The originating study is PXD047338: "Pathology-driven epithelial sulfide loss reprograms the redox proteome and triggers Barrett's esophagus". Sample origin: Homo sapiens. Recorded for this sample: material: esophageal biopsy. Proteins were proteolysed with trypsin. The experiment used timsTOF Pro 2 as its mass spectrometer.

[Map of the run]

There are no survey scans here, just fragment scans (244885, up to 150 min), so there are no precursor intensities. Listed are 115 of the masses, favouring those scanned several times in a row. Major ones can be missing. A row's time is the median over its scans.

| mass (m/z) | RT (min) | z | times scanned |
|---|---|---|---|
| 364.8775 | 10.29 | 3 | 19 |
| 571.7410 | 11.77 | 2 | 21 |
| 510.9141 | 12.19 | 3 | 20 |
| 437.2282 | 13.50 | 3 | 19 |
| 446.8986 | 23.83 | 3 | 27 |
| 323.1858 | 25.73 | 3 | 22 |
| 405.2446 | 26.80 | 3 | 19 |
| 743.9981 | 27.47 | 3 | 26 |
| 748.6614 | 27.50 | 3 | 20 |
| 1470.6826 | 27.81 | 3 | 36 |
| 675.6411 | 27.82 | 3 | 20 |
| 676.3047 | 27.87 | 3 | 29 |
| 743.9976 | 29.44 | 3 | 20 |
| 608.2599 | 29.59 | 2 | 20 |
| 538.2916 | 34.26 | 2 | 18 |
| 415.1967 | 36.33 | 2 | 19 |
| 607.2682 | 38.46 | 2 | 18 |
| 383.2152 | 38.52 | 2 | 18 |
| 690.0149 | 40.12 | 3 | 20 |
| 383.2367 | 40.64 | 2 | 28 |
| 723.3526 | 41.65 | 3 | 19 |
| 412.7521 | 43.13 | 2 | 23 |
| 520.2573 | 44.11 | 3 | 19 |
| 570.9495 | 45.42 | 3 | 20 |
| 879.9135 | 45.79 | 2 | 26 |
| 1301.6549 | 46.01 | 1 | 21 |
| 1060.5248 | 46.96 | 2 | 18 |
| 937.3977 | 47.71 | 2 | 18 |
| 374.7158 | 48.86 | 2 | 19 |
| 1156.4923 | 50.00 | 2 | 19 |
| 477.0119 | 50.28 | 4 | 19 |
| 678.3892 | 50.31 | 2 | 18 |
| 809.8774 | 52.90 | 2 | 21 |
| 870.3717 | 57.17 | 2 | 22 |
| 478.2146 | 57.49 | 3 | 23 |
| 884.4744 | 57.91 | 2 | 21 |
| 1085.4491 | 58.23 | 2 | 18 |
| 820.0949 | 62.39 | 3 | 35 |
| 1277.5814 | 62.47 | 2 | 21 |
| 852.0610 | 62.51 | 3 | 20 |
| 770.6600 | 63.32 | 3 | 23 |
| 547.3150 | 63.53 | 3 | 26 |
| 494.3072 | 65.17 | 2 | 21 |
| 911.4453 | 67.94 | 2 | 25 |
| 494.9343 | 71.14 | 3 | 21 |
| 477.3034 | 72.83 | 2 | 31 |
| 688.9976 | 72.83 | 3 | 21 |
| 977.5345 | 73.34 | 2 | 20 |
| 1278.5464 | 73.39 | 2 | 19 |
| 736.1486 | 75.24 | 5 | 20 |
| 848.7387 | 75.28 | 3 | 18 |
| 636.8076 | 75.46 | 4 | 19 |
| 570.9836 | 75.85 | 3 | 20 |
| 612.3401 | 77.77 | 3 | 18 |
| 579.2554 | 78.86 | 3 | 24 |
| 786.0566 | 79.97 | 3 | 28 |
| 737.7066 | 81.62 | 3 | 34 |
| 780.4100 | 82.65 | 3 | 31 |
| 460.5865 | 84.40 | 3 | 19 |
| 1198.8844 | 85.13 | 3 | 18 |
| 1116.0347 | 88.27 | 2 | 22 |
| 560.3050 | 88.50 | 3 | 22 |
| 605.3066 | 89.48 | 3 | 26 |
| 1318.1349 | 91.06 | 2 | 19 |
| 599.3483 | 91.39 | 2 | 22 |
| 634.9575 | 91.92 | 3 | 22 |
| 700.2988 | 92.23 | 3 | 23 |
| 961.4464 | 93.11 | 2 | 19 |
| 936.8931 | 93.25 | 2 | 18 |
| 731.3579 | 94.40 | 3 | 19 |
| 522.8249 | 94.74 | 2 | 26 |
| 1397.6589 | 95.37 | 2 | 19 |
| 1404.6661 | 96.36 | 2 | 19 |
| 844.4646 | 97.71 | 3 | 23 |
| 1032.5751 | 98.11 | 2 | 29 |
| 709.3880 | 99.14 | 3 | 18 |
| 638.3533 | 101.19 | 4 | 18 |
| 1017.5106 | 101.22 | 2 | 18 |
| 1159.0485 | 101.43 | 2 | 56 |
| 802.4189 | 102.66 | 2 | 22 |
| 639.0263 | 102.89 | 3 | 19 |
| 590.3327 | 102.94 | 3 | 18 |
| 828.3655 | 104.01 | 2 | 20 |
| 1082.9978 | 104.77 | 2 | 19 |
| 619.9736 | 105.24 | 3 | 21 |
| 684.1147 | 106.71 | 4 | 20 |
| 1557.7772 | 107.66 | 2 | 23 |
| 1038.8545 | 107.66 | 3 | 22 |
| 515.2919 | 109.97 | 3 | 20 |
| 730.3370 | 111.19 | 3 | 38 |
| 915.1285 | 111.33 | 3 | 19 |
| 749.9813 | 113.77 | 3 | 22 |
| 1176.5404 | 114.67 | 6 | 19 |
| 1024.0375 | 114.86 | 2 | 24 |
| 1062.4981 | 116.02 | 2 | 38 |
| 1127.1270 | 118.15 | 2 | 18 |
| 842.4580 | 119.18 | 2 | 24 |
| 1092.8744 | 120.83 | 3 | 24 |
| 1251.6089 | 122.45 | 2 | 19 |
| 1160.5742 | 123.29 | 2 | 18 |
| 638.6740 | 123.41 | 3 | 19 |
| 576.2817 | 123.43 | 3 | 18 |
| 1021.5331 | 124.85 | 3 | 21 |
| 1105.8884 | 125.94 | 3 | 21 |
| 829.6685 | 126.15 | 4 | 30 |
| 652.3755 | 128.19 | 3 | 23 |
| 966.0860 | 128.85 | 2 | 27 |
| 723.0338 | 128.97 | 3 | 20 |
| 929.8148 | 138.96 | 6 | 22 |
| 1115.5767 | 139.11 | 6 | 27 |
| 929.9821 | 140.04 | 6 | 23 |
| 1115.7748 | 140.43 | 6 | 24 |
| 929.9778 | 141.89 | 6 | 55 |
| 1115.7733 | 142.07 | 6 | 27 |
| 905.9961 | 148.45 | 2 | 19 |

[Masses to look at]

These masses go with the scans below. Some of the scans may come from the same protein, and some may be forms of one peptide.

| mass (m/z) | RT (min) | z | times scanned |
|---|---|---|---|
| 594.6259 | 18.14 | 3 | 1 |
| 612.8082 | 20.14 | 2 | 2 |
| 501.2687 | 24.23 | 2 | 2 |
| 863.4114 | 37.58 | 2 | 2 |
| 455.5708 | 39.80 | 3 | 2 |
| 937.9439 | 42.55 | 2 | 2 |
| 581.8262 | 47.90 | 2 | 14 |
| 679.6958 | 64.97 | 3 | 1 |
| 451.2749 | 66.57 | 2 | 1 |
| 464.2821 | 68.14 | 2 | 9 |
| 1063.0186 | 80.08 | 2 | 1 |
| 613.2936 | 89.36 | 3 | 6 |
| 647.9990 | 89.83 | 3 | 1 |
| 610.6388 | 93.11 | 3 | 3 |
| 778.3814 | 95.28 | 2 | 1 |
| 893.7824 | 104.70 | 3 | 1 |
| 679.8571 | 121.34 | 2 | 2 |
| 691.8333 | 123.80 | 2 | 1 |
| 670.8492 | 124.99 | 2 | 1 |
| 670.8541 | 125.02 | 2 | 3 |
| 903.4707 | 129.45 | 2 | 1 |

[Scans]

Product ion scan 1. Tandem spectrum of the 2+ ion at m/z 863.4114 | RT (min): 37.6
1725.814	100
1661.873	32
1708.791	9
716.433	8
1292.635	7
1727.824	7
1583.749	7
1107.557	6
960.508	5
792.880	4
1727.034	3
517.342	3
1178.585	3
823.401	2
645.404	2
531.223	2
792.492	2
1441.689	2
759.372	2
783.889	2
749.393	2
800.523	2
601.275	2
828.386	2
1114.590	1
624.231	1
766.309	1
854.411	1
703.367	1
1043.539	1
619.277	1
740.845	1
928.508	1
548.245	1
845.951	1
Fragment ions: 517.342 y4; 531.223 b6-NH3; 548.245 b6; 601.275 b7-H2O; 619.277 b7; 645.404 y5; 716.433 y6; 766.309 b8; 854.411 p-H2O²⁺; 960.508 y8; 1043.539 y9-CH4SO; 1107.557 y9; 1114.590 y10-CH4SO; 1178.585 y10; 1292.635 y11; 1583.749 y14; 1725.814 p
Likeliest peptide: AASGFNAM(+15.99)EDAQTLRK
ID confidence: 99%

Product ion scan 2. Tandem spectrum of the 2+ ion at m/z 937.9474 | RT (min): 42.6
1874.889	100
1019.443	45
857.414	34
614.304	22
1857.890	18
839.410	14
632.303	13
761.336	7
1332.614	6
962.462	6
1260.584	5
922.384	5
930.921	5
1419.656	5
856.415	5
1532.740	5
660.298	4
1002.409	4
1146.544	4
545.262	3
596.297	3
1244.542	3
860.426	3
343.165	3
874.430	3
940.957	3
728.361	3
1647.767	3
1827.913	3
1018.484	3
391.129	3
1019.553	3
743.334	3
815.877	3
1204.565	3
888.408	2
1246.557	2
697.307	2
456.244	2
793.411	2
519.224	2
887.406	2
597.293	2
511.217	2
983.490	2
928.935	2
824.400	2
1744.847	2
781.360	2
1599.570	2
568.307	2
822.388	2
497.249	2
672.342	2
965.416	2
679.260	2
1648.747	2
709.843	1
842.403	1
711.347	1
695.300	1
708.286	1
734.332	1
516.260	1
Fragment ions: 343.165 b3; 456.244 b4; 545.262 y5; 596.297 b6-H2O; 597.293 b6-NH3; 614.304 b6; 660.298 y6; 728.361 b8; 743.334 y7-H2O; 761.336 y7; 815.877 y17-NH3²⁺; 856.415 y8-H2O; 857.414 b9; 874.430 y8; 888.408 y18²⁺; 928.935 p-H2O²⁺; 1018.484 y10; 1204.565 y12; 1244.542 y13-NH3; 1332.614 y14; 1419.656 y15; 1532.740 y16; 1647.767 y17; 1874.889 p
Likeliest peptide: VQDLSAGGQ(+0.98)GSLTDSGPER
ID confidence: 40%
Lower-ranked matches: VQDLSAGGQGSLTDSGPER with an M+1 precursor 40%
Deamidation and a 13C precursor both add about 1 Da.

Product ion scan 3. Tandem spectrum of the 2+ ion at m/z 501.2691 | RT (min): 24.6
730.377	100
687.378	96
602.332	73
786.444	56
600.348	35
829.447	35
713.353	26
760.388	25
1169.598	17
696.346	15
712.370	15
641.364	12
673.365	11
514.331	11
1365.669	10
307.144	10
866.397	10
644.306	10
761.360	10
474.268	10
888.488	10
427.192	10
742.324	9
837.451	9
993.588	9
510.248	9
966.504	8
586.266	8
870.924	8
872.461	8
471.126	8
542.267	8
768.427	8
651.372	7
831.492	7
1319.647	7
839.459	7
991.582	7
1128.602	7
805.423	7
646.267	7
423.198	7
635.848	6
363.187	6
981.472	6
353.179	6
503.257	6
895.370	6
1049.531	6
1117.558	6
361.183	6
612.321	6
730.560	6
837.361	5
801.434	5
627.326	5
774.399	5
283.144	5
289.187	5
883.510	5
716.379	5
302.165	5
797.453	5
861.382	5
Fragment ions: 361.183 y3; 474.268 y4; 602.332 y5; 641.364 b6; 712.370 y6-H2O; 713.353 y6-NH3; 730.377 y6; 829.447 y7
Likeliest peptide: ATVQQLEGR
ID confidence: 99%

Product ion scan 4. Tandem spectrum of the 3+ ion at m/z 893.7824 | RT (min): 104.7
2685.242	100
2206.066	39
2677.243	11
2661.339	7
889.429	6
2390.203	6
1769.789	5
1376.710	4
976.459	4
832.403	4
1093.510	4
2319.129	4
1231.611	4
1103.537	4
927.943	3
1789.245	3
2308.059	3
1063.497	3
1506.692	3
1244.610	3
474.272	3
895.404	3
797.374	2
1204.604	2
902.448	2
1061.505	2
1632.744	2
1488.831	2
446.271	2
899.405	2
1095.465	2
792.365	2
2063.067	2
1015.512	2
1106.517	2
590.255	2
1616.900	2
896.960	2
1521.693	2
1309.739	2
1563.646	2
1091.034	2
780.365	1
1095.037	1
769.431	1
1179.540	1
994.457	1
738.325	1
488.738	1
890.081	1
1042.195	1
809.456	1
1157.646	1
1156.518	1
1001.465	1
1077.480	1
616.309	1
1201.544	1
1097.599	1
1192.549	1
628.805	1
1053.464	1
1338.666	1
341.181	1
Fragment ions: 446.271 a5; 474.272 b5; 488.738 y8²⁺; 832.403 y14-H2O²⁺; 976.459 y8; 1063.497 y9; 1095.037 y19-NH3²⁺; 1097.599 b11; 1103.537 y19²⁺; 1244.610 b23-NH3²⁺; 2206.066 y19; 2319.129 y20; 2390.203 y21
Likeliest peptide: AFAALPSSRPVYDIQSPDFAEELR
ID confidence: 90%

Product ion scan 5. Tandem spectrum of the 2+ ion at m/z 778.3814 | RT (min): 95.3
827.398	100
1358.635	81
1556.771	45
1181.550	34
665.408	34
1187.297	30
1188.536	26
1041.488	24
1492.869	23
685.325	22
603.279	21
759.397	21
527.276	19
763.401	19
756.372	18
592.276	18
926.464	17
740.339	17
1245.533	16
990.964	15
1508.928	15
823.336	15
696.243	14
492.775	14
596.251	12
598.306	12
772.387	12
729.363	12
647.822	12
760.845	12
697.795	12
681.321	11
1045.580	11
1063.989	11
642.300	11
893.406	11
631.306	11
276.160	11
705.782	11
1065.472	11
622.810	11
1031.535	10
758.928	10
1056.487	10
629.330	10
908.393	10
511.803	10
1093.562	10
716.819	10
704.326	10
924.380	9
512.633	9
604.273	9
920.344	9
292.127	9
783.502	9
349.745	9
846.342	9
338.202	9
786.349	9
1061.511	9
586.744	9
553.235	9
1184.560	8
Fragment ions: 685.325 y7; 729.363 b6; 756.372 y8; 827.398 y9; 1181.550 b12
Likeliest peptide: AQMLREAAE(-18.01)AGAEAR
ID confidence: 25%
Lower-ranked matches: AQMLREAAEAGAE(-18.01)AR 10%
Positional isomers that this scan does not fully resolve.

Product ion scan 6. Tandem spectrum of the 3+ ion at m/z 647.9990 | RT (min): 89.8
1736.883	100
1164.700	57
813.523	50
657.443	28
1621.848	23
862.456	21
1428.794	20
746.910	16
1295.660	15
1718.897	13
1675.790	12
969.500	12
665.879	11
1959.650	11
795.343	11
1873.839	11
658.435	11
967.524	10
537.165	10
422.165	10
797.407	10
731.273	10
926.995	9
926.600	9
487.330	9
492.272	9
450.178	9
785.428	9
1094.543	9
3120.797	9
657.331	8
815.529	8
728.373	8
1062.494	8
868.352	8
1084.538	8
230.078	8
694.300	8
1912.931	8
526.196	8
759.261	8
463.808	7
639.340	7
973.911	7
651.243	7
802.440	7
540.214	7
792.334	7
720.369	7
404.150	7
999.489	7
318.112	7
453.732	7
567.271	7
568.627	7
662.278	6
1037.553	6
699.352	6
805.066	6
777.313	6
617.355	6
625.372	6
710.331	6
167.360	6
Fragment ions: 463.808 y9²⁺; 487.330 y4; 657.443 y6; 759.261 b6; 813.523 y8; 926.600 y9
Likeliest peptide: GFDEYM(+15.99)KELGVGIALRK
ID confidence: 90%

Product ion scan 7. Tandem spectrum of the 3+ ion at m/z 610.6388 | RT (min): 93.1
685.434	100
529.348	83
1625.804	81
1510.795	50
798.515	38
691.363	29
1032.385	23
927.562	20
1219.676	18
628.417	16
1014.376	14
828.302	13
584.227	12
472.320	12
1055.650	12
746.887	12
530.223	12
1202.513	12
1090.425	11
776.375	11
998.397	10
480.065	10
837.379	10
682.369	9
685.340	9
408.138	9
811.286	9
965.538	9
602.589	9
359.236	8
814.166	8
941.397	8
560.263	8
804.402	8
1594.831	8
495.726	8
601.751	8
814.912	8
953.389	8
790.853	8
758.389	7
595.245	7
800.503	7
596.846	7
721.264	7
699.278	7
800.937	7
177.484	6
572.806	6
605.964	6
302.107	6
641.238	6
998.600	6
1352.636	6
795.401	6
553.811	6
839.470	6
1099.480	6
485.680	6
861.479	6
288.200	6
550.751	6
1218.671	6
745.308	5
Fragment ions: 288.200 y2; 302.107 b3-H2O; 359.236 y3; 408.138 internal DEY; 472.320 y4; 529.348 y5; 601.751 b10²⁺; 628.417 y6; 682.369 y12-H2O²⁺; 685.434 y7; 691.363 y12²⁺; 746.887 y13-H2O²⁺; 798.515 y8; 804.402 y14-H2O²⁺; 927.562 y9; 1014.376 b8-H2O; 1032.385 b8; 1055.650 y10; 1202.513 b10; 1218.671 y11; 1510.795 y13; 1625.804 y14
Likeliest peptide: GFDEYM(+31.99)KELGVGIALR
ID confidence: 90%

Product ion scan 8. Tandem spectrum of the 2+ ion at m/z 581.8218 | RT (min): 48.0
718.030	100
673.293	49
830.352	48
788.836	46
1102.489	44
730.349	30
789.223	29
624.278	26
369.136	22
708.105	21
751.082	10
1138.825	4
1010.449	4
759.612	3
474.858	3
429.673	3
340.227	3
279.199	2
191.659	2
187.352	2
Fragment ions: nothing assigned
Likeliest peptide: unassigned

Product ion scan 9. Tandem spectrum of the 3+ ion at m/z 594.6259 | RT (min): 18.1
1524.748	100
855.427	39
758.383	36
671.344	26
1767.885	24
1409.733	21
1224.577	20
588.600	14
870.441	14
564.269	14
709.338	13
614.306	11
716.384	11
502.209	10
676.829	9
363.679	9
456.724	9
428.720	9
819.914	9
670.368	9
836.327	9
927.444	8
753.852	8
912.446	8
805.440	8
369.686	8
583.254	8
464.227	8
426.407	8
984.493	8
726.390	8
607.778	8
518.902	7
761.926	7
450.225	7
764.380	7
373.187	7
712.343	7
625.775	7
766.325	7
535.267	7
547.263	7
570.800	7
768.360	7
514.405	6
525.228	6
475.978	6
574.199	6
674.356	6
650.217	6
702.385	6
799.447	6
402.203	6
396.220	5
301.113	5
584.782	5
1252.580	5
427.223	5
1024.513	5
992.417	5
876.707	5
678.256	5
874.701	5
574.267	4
Fragment ions: 456.724 y11²⁺; 464.227 b11²⁺; 547.263 b13-H2O²⁺; 584.782 b14²⁺; 671.344 b7; 758.383 y9; 855.427 y10; 870.441 b10; 912.446 y11; 927.444 b11; 1024.513 b12; 1224.577 y15; 1409.733 y17; 1524.748 y18
Likeliest peptide: SGLDGKP(+15.99)GAAGPSGPNGAAGK
ID confidence: 35%

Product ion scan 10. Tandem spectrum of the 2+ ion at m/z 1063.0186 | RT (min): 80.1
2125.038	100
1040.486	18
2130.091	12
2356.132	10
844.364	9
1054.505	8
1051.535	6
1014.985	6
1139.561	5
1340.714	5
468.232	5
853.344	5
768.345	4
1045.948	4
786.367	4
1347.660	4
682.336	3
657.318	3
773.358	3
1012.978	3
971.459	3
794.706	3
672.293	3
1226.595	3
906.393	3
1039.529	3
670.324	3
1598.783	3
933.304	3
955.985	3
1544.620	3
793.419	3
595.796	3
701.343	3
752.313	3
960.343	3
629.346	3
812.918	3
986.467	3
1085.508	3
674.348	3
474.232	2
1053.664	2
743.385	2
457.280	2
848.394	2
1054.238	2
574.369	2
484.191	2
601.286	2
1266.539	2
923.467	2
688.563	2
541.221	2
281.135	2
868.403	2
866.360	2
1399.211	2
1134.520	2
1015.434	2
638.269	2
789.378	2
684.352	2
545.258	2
Fragment ions: 474.232 y4; 541.221 b6-NH3; 545.258 y5; 657.318 b7; 768.345 b8-H2O; 786.367 b8; 812.918 y16²⁺; 844.364 y8; 986.467 b10; 1040.486 y10; 1054.505 p-NH3²⁺; 1139.561 y11; 1226.595 y12; 2125.038 p
Likeliest peptide: QSVAN(+0.98)GVEISVPVPSDADSPR
ID confidence: 80%
Lower-ranked matches: Q(+0.98)SVANGVEISVPVPSDADSPR 10%
Positional isomers that this scan does not fully resolve.

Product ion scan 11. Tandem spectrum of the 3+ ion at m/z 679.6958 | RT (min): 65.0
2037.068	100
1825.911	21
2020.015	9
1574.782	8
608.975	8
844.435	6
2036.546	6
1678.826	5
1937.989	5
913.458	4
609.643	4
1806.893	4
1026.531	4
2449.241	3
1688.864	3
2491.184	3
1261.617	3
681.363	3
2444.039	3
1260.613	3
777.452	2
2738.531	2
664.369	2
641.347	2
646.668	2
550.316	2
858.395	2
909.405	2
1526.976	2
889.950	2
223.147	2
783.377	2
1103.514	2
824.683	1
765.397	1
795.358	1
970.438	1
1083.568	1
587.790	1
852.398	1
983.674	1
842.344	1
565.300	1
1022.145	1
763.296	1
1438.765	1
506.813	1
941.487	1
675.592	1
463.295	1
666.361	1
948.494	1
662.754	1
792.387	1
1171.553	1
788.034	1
Fragment ions: 223.147 b4-H2O²⁺; 463.295 b4; 608.975 y17³⁺; 646.668 y18³⁺; 664.369 b6; 777.452 b7; 844.435 y16²⁺; 1260.613 y12; 1261.617 y12+i; 1574.782 y15; 1678.826 b16; 1806.893 y17-H2O; 1937.989 y18; 2037.068 p
Likeliest peptide: VIHLSNLPHSGYSDSAVLK
ID confidence: 90%

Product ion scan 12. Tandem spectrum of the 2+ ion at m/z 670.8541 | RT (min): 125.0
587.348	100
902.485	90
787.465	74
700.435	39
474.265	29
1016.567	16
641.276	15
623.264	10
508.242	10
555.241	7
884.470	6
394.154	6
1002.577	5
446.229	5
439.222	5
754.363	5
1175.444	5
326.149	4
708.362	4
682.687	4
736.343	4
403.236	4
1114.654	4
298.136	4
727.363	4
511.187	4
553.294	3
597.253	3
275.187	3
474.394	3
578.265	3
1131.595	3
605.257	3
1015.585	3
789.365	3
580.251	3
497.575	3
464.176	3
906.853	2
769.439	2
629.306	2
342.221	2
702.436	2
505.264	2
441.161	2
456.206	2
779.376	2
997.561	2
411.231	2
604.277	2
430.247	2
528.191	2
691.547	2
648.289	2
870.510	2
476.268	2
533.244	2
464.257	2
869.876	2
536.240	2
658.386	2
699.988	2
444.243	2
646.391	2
Fragment ions: 298.136 a3; 403.236 y3; 439.222 b4; 474.265 y4; 536.240 b5-H2O; 587.348 y5; 623.264 b6-H2O; 641.276 b6; 700.435 y6; 736.343 b7-H2O; 754.363 b7; 787.465 y7; 884.470 y8-H2O; 902.485 y8; 997.561 y9-H2O; 1015.585 y9
Likeliest peptide: D(-18.01)LDLDSIIAEVR
ID confidence: 45%
Lower-ranked matches: DLD(-18.01)LDSIIAEVR 45%
Positional isomers that this scan does not fully resolve.

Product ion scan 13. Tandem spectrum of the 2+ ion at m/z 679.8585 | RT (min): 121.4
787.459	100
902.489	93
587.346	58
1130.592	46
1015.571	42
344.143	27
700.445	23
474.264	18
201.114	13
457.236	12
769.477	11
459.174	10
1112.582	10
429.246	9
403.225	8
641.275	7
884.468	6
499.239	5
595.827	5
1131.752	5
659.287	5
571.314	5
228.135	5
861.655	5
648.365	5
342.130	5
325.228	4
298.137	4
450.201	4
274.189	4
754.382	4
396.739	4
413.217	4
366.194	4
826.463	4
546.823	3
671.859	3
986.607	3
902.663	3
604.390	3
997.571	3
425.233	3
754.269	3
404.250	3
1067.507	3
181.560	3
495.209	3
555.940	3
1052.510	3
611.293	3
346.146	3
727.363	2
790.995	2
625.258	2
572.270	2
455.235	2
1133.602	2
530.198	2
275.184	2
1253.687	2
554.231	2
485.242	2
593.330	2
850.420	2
Fragment ions: 274.189 y2; 344.143 b3; 403.225 y3; 457.236 b4; 474.264 y4; 554.231 b5-H2O; 587.346 y5; 641.275 b6-H2O; 659.287 b6; 700.445 y6; 787.459 y7; 884.468 y8-H2O; 902.489 y8; 997.571 y9-H2O; 1015.571 y9; 1067.507 b10-H2O; 1112.582 y10-H2O; 1130.592 y10
Likeliest peptide: DLDLDSIIAEVR
ID confidence: 99%

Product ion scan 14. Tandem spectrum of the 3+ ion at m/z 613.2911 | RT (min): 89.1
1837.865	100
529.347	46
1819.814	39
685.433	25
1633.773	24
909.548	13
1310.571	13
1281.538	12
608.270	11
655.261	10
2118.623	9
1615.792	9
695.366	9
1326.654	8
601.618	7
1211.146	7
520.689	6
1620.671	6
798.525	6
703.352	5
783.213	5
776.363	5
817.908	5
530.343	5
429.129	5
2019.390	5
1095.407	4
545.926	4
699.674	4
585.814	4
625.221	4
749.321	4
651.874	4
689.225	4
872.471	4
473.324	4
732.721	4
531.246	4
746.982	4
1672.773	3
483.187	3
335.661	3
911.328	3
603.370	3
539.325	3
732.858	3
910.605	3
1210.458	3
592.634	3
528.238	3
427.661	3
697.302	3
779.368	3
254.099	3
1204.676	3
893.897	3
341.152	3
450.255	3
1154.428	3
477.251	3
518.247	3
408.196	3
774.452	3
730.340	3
Fragment ions: nothing assigned
Likeliest peptide: no peptide assigned

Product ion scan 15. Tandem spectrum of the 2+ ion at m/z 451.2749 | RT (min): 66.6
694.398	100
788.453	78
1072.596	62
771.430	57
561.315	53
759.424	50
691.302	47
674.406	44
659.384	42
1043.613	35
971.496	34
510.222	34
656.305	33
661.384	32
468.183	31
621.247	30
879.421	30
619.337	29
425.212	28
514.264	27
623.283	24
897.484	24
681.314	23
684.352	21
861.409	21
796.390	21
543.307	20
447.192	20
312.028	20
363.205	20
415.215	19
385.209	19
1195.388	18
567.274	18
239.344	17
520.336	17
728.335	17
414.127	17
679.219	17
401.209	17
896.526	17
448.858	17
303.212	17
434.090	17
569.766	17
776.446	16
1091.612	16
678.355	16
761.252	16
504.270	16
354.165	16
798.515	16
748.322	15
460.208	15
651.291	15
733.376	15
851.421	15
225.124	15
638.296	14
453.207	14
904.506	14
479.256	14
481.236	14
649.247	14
Fragment ions: nothing assigned
Likeliest peptide: unidentified

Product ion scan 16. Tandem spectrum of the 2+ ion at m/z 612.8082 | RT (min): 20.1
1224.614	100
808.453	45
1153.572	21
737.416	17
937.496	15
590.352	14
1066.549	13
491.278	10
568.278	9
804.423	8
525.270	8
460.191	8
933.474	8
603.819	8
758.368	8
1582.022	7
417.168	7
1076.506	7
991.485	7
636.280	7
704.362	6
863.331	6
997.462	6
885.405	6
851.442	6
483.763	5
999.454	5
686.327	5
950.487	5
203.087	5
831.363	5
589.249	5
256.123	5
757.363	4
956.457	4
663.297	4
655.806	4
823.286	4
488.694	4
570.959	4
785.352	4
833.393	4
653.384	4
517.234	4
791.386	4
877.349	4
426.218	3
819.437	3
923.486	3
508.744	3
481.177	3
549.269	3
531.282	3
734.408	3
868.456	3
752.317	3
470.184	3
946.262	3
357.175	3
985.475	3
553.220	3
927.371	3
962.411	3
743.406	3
Fragment ions: 417.168 b4; 470.184 b5-H2O; 491.278 y4; 525.270 y9-NH3²⁺; 568.278 y10-H2O²⁺; 590.352 y5; 737.416 y6; 808.453 y7; 937.496 y8; 991.485 b9; 1066.549 y9; 1153.572 y10; 1224.614 p
Likeliest peptide: ASEEAFVKESK
ID confidence: 99%

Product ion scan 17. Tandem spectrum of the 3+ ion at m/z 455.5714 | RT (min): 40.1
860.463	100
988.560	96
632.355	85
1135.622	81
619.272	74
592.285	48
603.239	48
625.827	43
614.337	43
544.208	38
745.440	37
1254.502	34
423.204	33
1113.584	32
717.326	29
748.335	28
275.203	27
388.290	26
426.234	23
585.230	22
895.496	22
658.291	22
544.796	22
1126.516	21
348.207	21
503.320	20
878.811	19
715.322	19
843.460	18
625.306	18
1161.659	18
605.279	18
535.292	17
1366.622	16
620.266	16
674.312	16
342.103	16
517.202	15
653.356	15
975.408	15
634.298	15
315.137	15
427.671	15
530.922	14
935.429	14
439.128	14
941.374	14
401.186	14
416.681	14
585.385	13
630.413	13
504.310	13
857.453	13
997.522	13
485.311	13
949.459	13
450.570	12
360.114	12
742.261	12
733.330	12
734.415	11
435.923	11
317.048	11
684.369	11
Fragment ions: 275.203 y2; 360.114 b3-NH3; 388.290 y3; 485.311 y4-H2O; 503.320 y4; 603.239 b5-NH3; 614.337 y5-H2O; 620.266 b5; 625.827 y10²⁺; 632.355 y5; 715.322 b6-H2O; 745.440 y6; 860.463 y7; 988.560 y8; 1135.622 y9
Likeliest peptide: NDFKDIEDIKK
ID confidence: 99%

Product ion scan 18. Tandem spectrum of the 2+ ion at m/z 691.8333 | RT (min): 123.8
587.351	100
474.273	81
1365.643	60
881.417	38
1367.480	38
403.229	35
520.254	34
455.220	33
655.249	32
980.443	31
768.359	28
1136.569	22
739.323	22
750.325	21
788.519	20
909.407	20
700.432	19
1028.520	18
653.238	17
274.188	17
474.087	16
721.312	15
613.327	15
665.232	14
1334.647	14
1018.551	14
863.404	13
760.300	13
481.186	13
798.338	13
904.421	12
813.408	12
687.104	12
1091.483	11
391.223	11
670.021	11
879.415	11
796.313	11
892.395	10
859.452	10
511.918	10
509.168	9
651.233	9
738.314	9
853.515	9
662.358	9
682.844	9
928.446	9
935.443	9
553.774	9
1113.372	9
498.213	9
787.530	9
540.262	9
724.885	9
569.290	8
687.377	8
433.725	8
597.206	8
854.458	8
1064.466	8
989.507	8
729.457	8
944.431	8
Relative to scan 13, the neutral mass is about 23.95 Da heavier. Recurring here: that scan's y2, y3, y4, y5 and y6. Shifted by that mass: scan 13's b4 to 481.186.
Fragment ions: 274.188 y2; 403.229 y3; 474.273 y4; 481.186 b4; 587.351 y5; 665.232 b6-H2O; 682.844 p-H2O²⁺; 700.432 y6; 881.417 a8; 909.407 b8; 980.443 b9; 1091.483 b10-H2O
Likeliest peptide: DLDLDSIIAEVR and an aluminium ion in place of three protons (+23.958 Da), position not fixed by the fragments
ID confidence: 90%

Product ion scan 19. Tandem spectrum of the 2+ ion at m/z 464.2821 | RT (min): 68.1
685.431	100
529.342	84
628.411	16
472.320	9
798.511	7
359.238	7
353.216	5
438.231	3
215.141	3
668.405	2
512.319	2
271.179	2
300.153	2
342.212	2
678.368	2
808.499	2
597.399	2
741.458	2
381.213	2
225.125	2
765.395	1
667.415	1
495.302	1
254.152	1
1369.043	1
Against scan 7, this peptide measures about 902.34 Da lighter. Recurring here: scan 7's y3, y4, y5, y6, y7 and y8.
Fragment ions: 225.125 b2-H2O; 300.153 b3; 342.212 y3-NH3; 359.238 y3; 381.213 b4-H2O; 438.231 b5-H2O; 472.320 y4; 512.319 y5-NH3; 529.342 y5; 628.411 y6; 668.405 y7-NH3; 685.431 y7; 798.511 y8
Likeliest peptide: ELGVGIALR
ID confidence: 99%

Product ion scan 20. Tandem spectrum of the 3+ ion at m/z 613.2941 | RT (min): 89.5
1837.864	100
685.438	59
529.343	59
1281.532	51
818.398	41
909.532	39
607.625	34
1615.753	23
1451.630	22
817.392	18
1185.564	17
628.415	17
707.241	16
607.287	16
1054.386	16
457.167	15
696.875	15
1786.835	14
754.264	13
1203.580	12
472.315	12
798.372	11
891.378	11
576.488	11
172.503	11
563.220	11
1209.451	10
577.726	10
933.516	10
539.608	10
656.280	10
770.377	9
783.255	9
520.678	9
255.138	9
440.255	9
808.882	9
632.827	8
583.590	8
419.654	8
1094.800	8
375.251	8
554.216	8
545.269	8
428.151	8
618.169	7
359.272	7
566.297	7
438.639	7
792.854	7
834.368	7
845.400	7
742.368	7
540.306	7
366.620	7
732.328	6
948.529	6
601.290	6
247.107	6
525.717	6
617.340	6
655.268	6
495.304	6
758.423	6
Fragment ions: 472.315 y4; 520.678 b8²⁺; 529.343 y5; 540.306 y10²⁺; 607.287 p-H2O³⁺; 607.625 p-NH3³⁺; 628.415 y6; 655.268 b11²⁺; 685.438 y7; 808.882 y14-NH3²⁺; 817.392 y14²⁺; 933.516 y9-H2O; 1615.753 y14-H2O; 1837.864 p
Likeliest peptide: GFDEYM(+15.99)KELGVGIALR, carrying an aluminium ion in place of three protons (+23.958 Da) at an undetermined site
ID confidence: 40%

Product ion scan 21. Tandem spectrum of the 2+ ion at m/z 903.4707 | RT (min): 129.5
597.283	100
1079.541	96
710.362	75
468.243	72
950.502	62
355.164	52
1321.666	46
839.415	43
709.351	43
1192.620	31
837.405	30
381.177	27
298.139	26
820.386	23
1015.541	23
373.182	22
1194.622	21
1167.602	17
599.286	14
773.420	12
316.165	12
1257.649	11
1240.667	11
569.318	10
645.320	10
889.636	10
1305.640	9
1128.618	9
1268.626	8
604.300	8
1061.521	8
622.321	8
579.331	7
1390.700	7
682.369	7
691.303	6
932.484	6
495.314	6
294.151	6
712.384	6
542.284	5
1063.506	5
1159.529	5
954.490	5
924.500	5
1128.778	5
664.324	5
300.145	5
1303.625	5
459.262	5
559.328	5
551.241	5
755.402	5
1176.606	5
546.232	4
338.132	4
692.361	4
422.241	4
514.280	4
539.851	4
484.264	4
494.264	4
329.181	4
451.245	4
Fragment ions: nothing assigned
Likeliest peptide: not identified

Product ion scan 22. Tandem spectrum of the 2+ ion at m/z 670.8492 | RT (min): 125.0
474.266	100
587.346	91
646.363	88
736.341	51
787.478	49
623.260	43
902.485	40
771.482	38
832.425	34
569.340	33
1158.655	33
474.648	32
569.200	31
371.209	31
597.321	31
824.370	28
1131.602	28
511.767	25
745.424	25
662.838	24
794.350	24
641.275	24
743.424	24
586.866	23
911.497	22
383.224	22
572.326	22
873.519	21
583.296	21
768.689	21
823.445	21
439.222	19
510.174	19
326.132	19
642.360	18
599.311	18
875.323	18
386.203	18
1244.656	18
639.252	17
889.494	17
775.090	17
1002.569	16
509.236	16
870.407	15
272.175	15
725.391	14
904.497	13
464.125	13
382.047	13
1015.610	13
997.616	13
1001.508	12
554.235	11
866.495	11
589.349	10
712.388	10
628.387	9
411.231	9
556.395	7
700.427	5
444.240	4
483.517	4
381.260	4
Fragment ions: 326.132 b3; 386.203 y3-NH3; 439.222 b4; 474.266 y4; 554.235 b5; 569.340 y5-H2O; 587.346 y5; 623.260 b6-H2O; 641.275 b6; 700.427 y6; 736.341 b7-H2O; 787.478 y7; 902.485 y8
Likeliest peptide: D(-18.01)LDLDSIIAEVR
ID confidence: 45%
Lower-ranked matches: DLD(-18.01)LDSIIAEVR 45%
Positional isomers that this scan does not fully resolve.

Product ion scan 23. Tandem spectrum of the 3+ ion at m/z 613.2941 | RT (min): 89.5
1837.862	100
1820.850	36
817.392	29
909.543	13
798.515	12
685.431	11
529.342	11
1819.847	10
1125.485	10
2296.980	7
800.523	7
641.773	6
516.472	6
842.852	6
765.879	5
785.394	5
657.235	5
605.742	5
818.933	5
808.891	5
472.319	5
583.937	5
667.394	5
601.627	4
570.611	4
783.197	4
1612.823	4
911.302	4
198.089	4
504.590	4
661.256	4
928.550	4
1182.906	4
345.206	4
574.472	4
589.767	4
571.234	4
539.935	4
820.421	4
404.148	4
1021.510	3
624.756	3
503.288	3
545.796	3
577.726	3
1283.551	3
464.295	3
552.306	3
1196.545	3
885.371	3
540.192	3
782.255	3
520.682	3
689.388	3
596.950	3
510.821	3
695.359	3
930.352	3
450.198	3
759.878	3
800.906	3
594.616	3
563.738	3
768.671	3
Relative to scan 7, this peptide measures about 7.97 Da heavier. Recurring here: that scan's y4, y5, y7 and y8.
Fragment ions: 472.319 y4; 520.682 b8²⁺; 529.342 y5; 685.431 y7; 759.878 y13²⁺; 785.394 y14-CH4SO²⁺; 798.515 y8; 817.392 y14²⁺; 909.543 y9-H2O; 1837.862 p
Likeliest peptide: GFDEYM(+15.99)KELGVGIALR plus an aluminium ion in place of three protons (+23.958 Da), site not determined
ID confidence: 90%

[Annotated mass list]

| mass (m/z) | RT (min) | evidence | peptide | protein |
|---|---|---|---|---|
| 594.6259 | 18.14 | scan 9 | SGLDGKP(+15.99)GAAGPSGPNGAAGK (only a guess) | COL7A1, if the peptide is right |
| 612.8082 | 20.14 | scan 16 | ASEEAFVKESK | CLTB |
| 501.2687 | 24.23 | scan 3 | ATVQQLEGR | FABP5 |
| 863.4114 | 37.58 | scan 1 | AASGFNAM(+15.99)EDAQTLRK | ANXA4 |
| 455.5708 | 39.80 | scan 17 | NDFKDIEDIKK | GJB6 |
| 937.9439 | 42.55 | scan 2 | VQDLSAGGQ(+0.98)GSLTDSGPER (only a guess) | TXLNA, if the peptide is right |
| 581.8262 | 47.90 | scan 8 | no label | - |
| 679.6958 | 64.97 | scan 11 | VIHLSNLPHSGYSDSAVLK | MATR3 |
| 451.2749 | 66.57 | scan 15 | no label | - |
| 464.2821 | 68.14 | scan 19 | ELGVGIALR | FABP5 |
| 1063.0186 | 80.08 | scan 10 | QSVAN(+0.98)GVEISVPVPSDADSPR (site uncertain) | AP1M2 |
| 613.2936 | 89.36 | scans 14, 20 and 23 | GFDEYM(+15.99)KELGVGIALR plus an aluminium ion in place of three protons (+23.958 Da), site not determined | FABP5 |
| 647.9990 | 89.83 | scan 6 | GFDEYM(+15.99)KELGVGIALRK | FABP5 |
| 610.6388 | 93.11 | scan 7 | GFDEYM(+31.99)KELGVGIALR | FABP5 |
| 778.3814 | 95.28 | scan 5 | AQMLREAAE(-18.01)AGAEAR (only a guess) | SCRIB, if the peptide is right |
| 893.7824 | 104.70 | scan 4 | AFAALPSSRPVYDIQSPDFAEELR | SCRIB |
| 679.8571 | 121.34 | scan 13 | DLDLDSIIAEVR | KRT72 (or a close relative), a contaminant |
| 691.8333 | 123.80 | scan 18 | DLDLDSIIAEVR plus an aluminium ion in place of three protons (+23.958 Da), site not determined | KRT72 (or a close relative), a contaminant |
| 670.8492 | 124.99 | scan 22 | D(-18.01)LDLDSIIAEVR (site uncertain) | KRT72 (or a close relative), a contaminant |
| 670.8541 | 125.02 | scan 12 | D(-18.01)LDLDSIIAEVR (site uncertain) | KRT72 (or a close relative), a contaminant |
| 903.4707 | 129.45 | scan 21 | no label | - |

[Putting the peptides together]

- Scans 3, 6, 7, 19 and 23: 4 peptides of Fatty acid-binding protein 5 (FABP5, Q01469). These scans cover residues 2-10 and 18-34 of its 135 residues. Scan 20 may belong here too.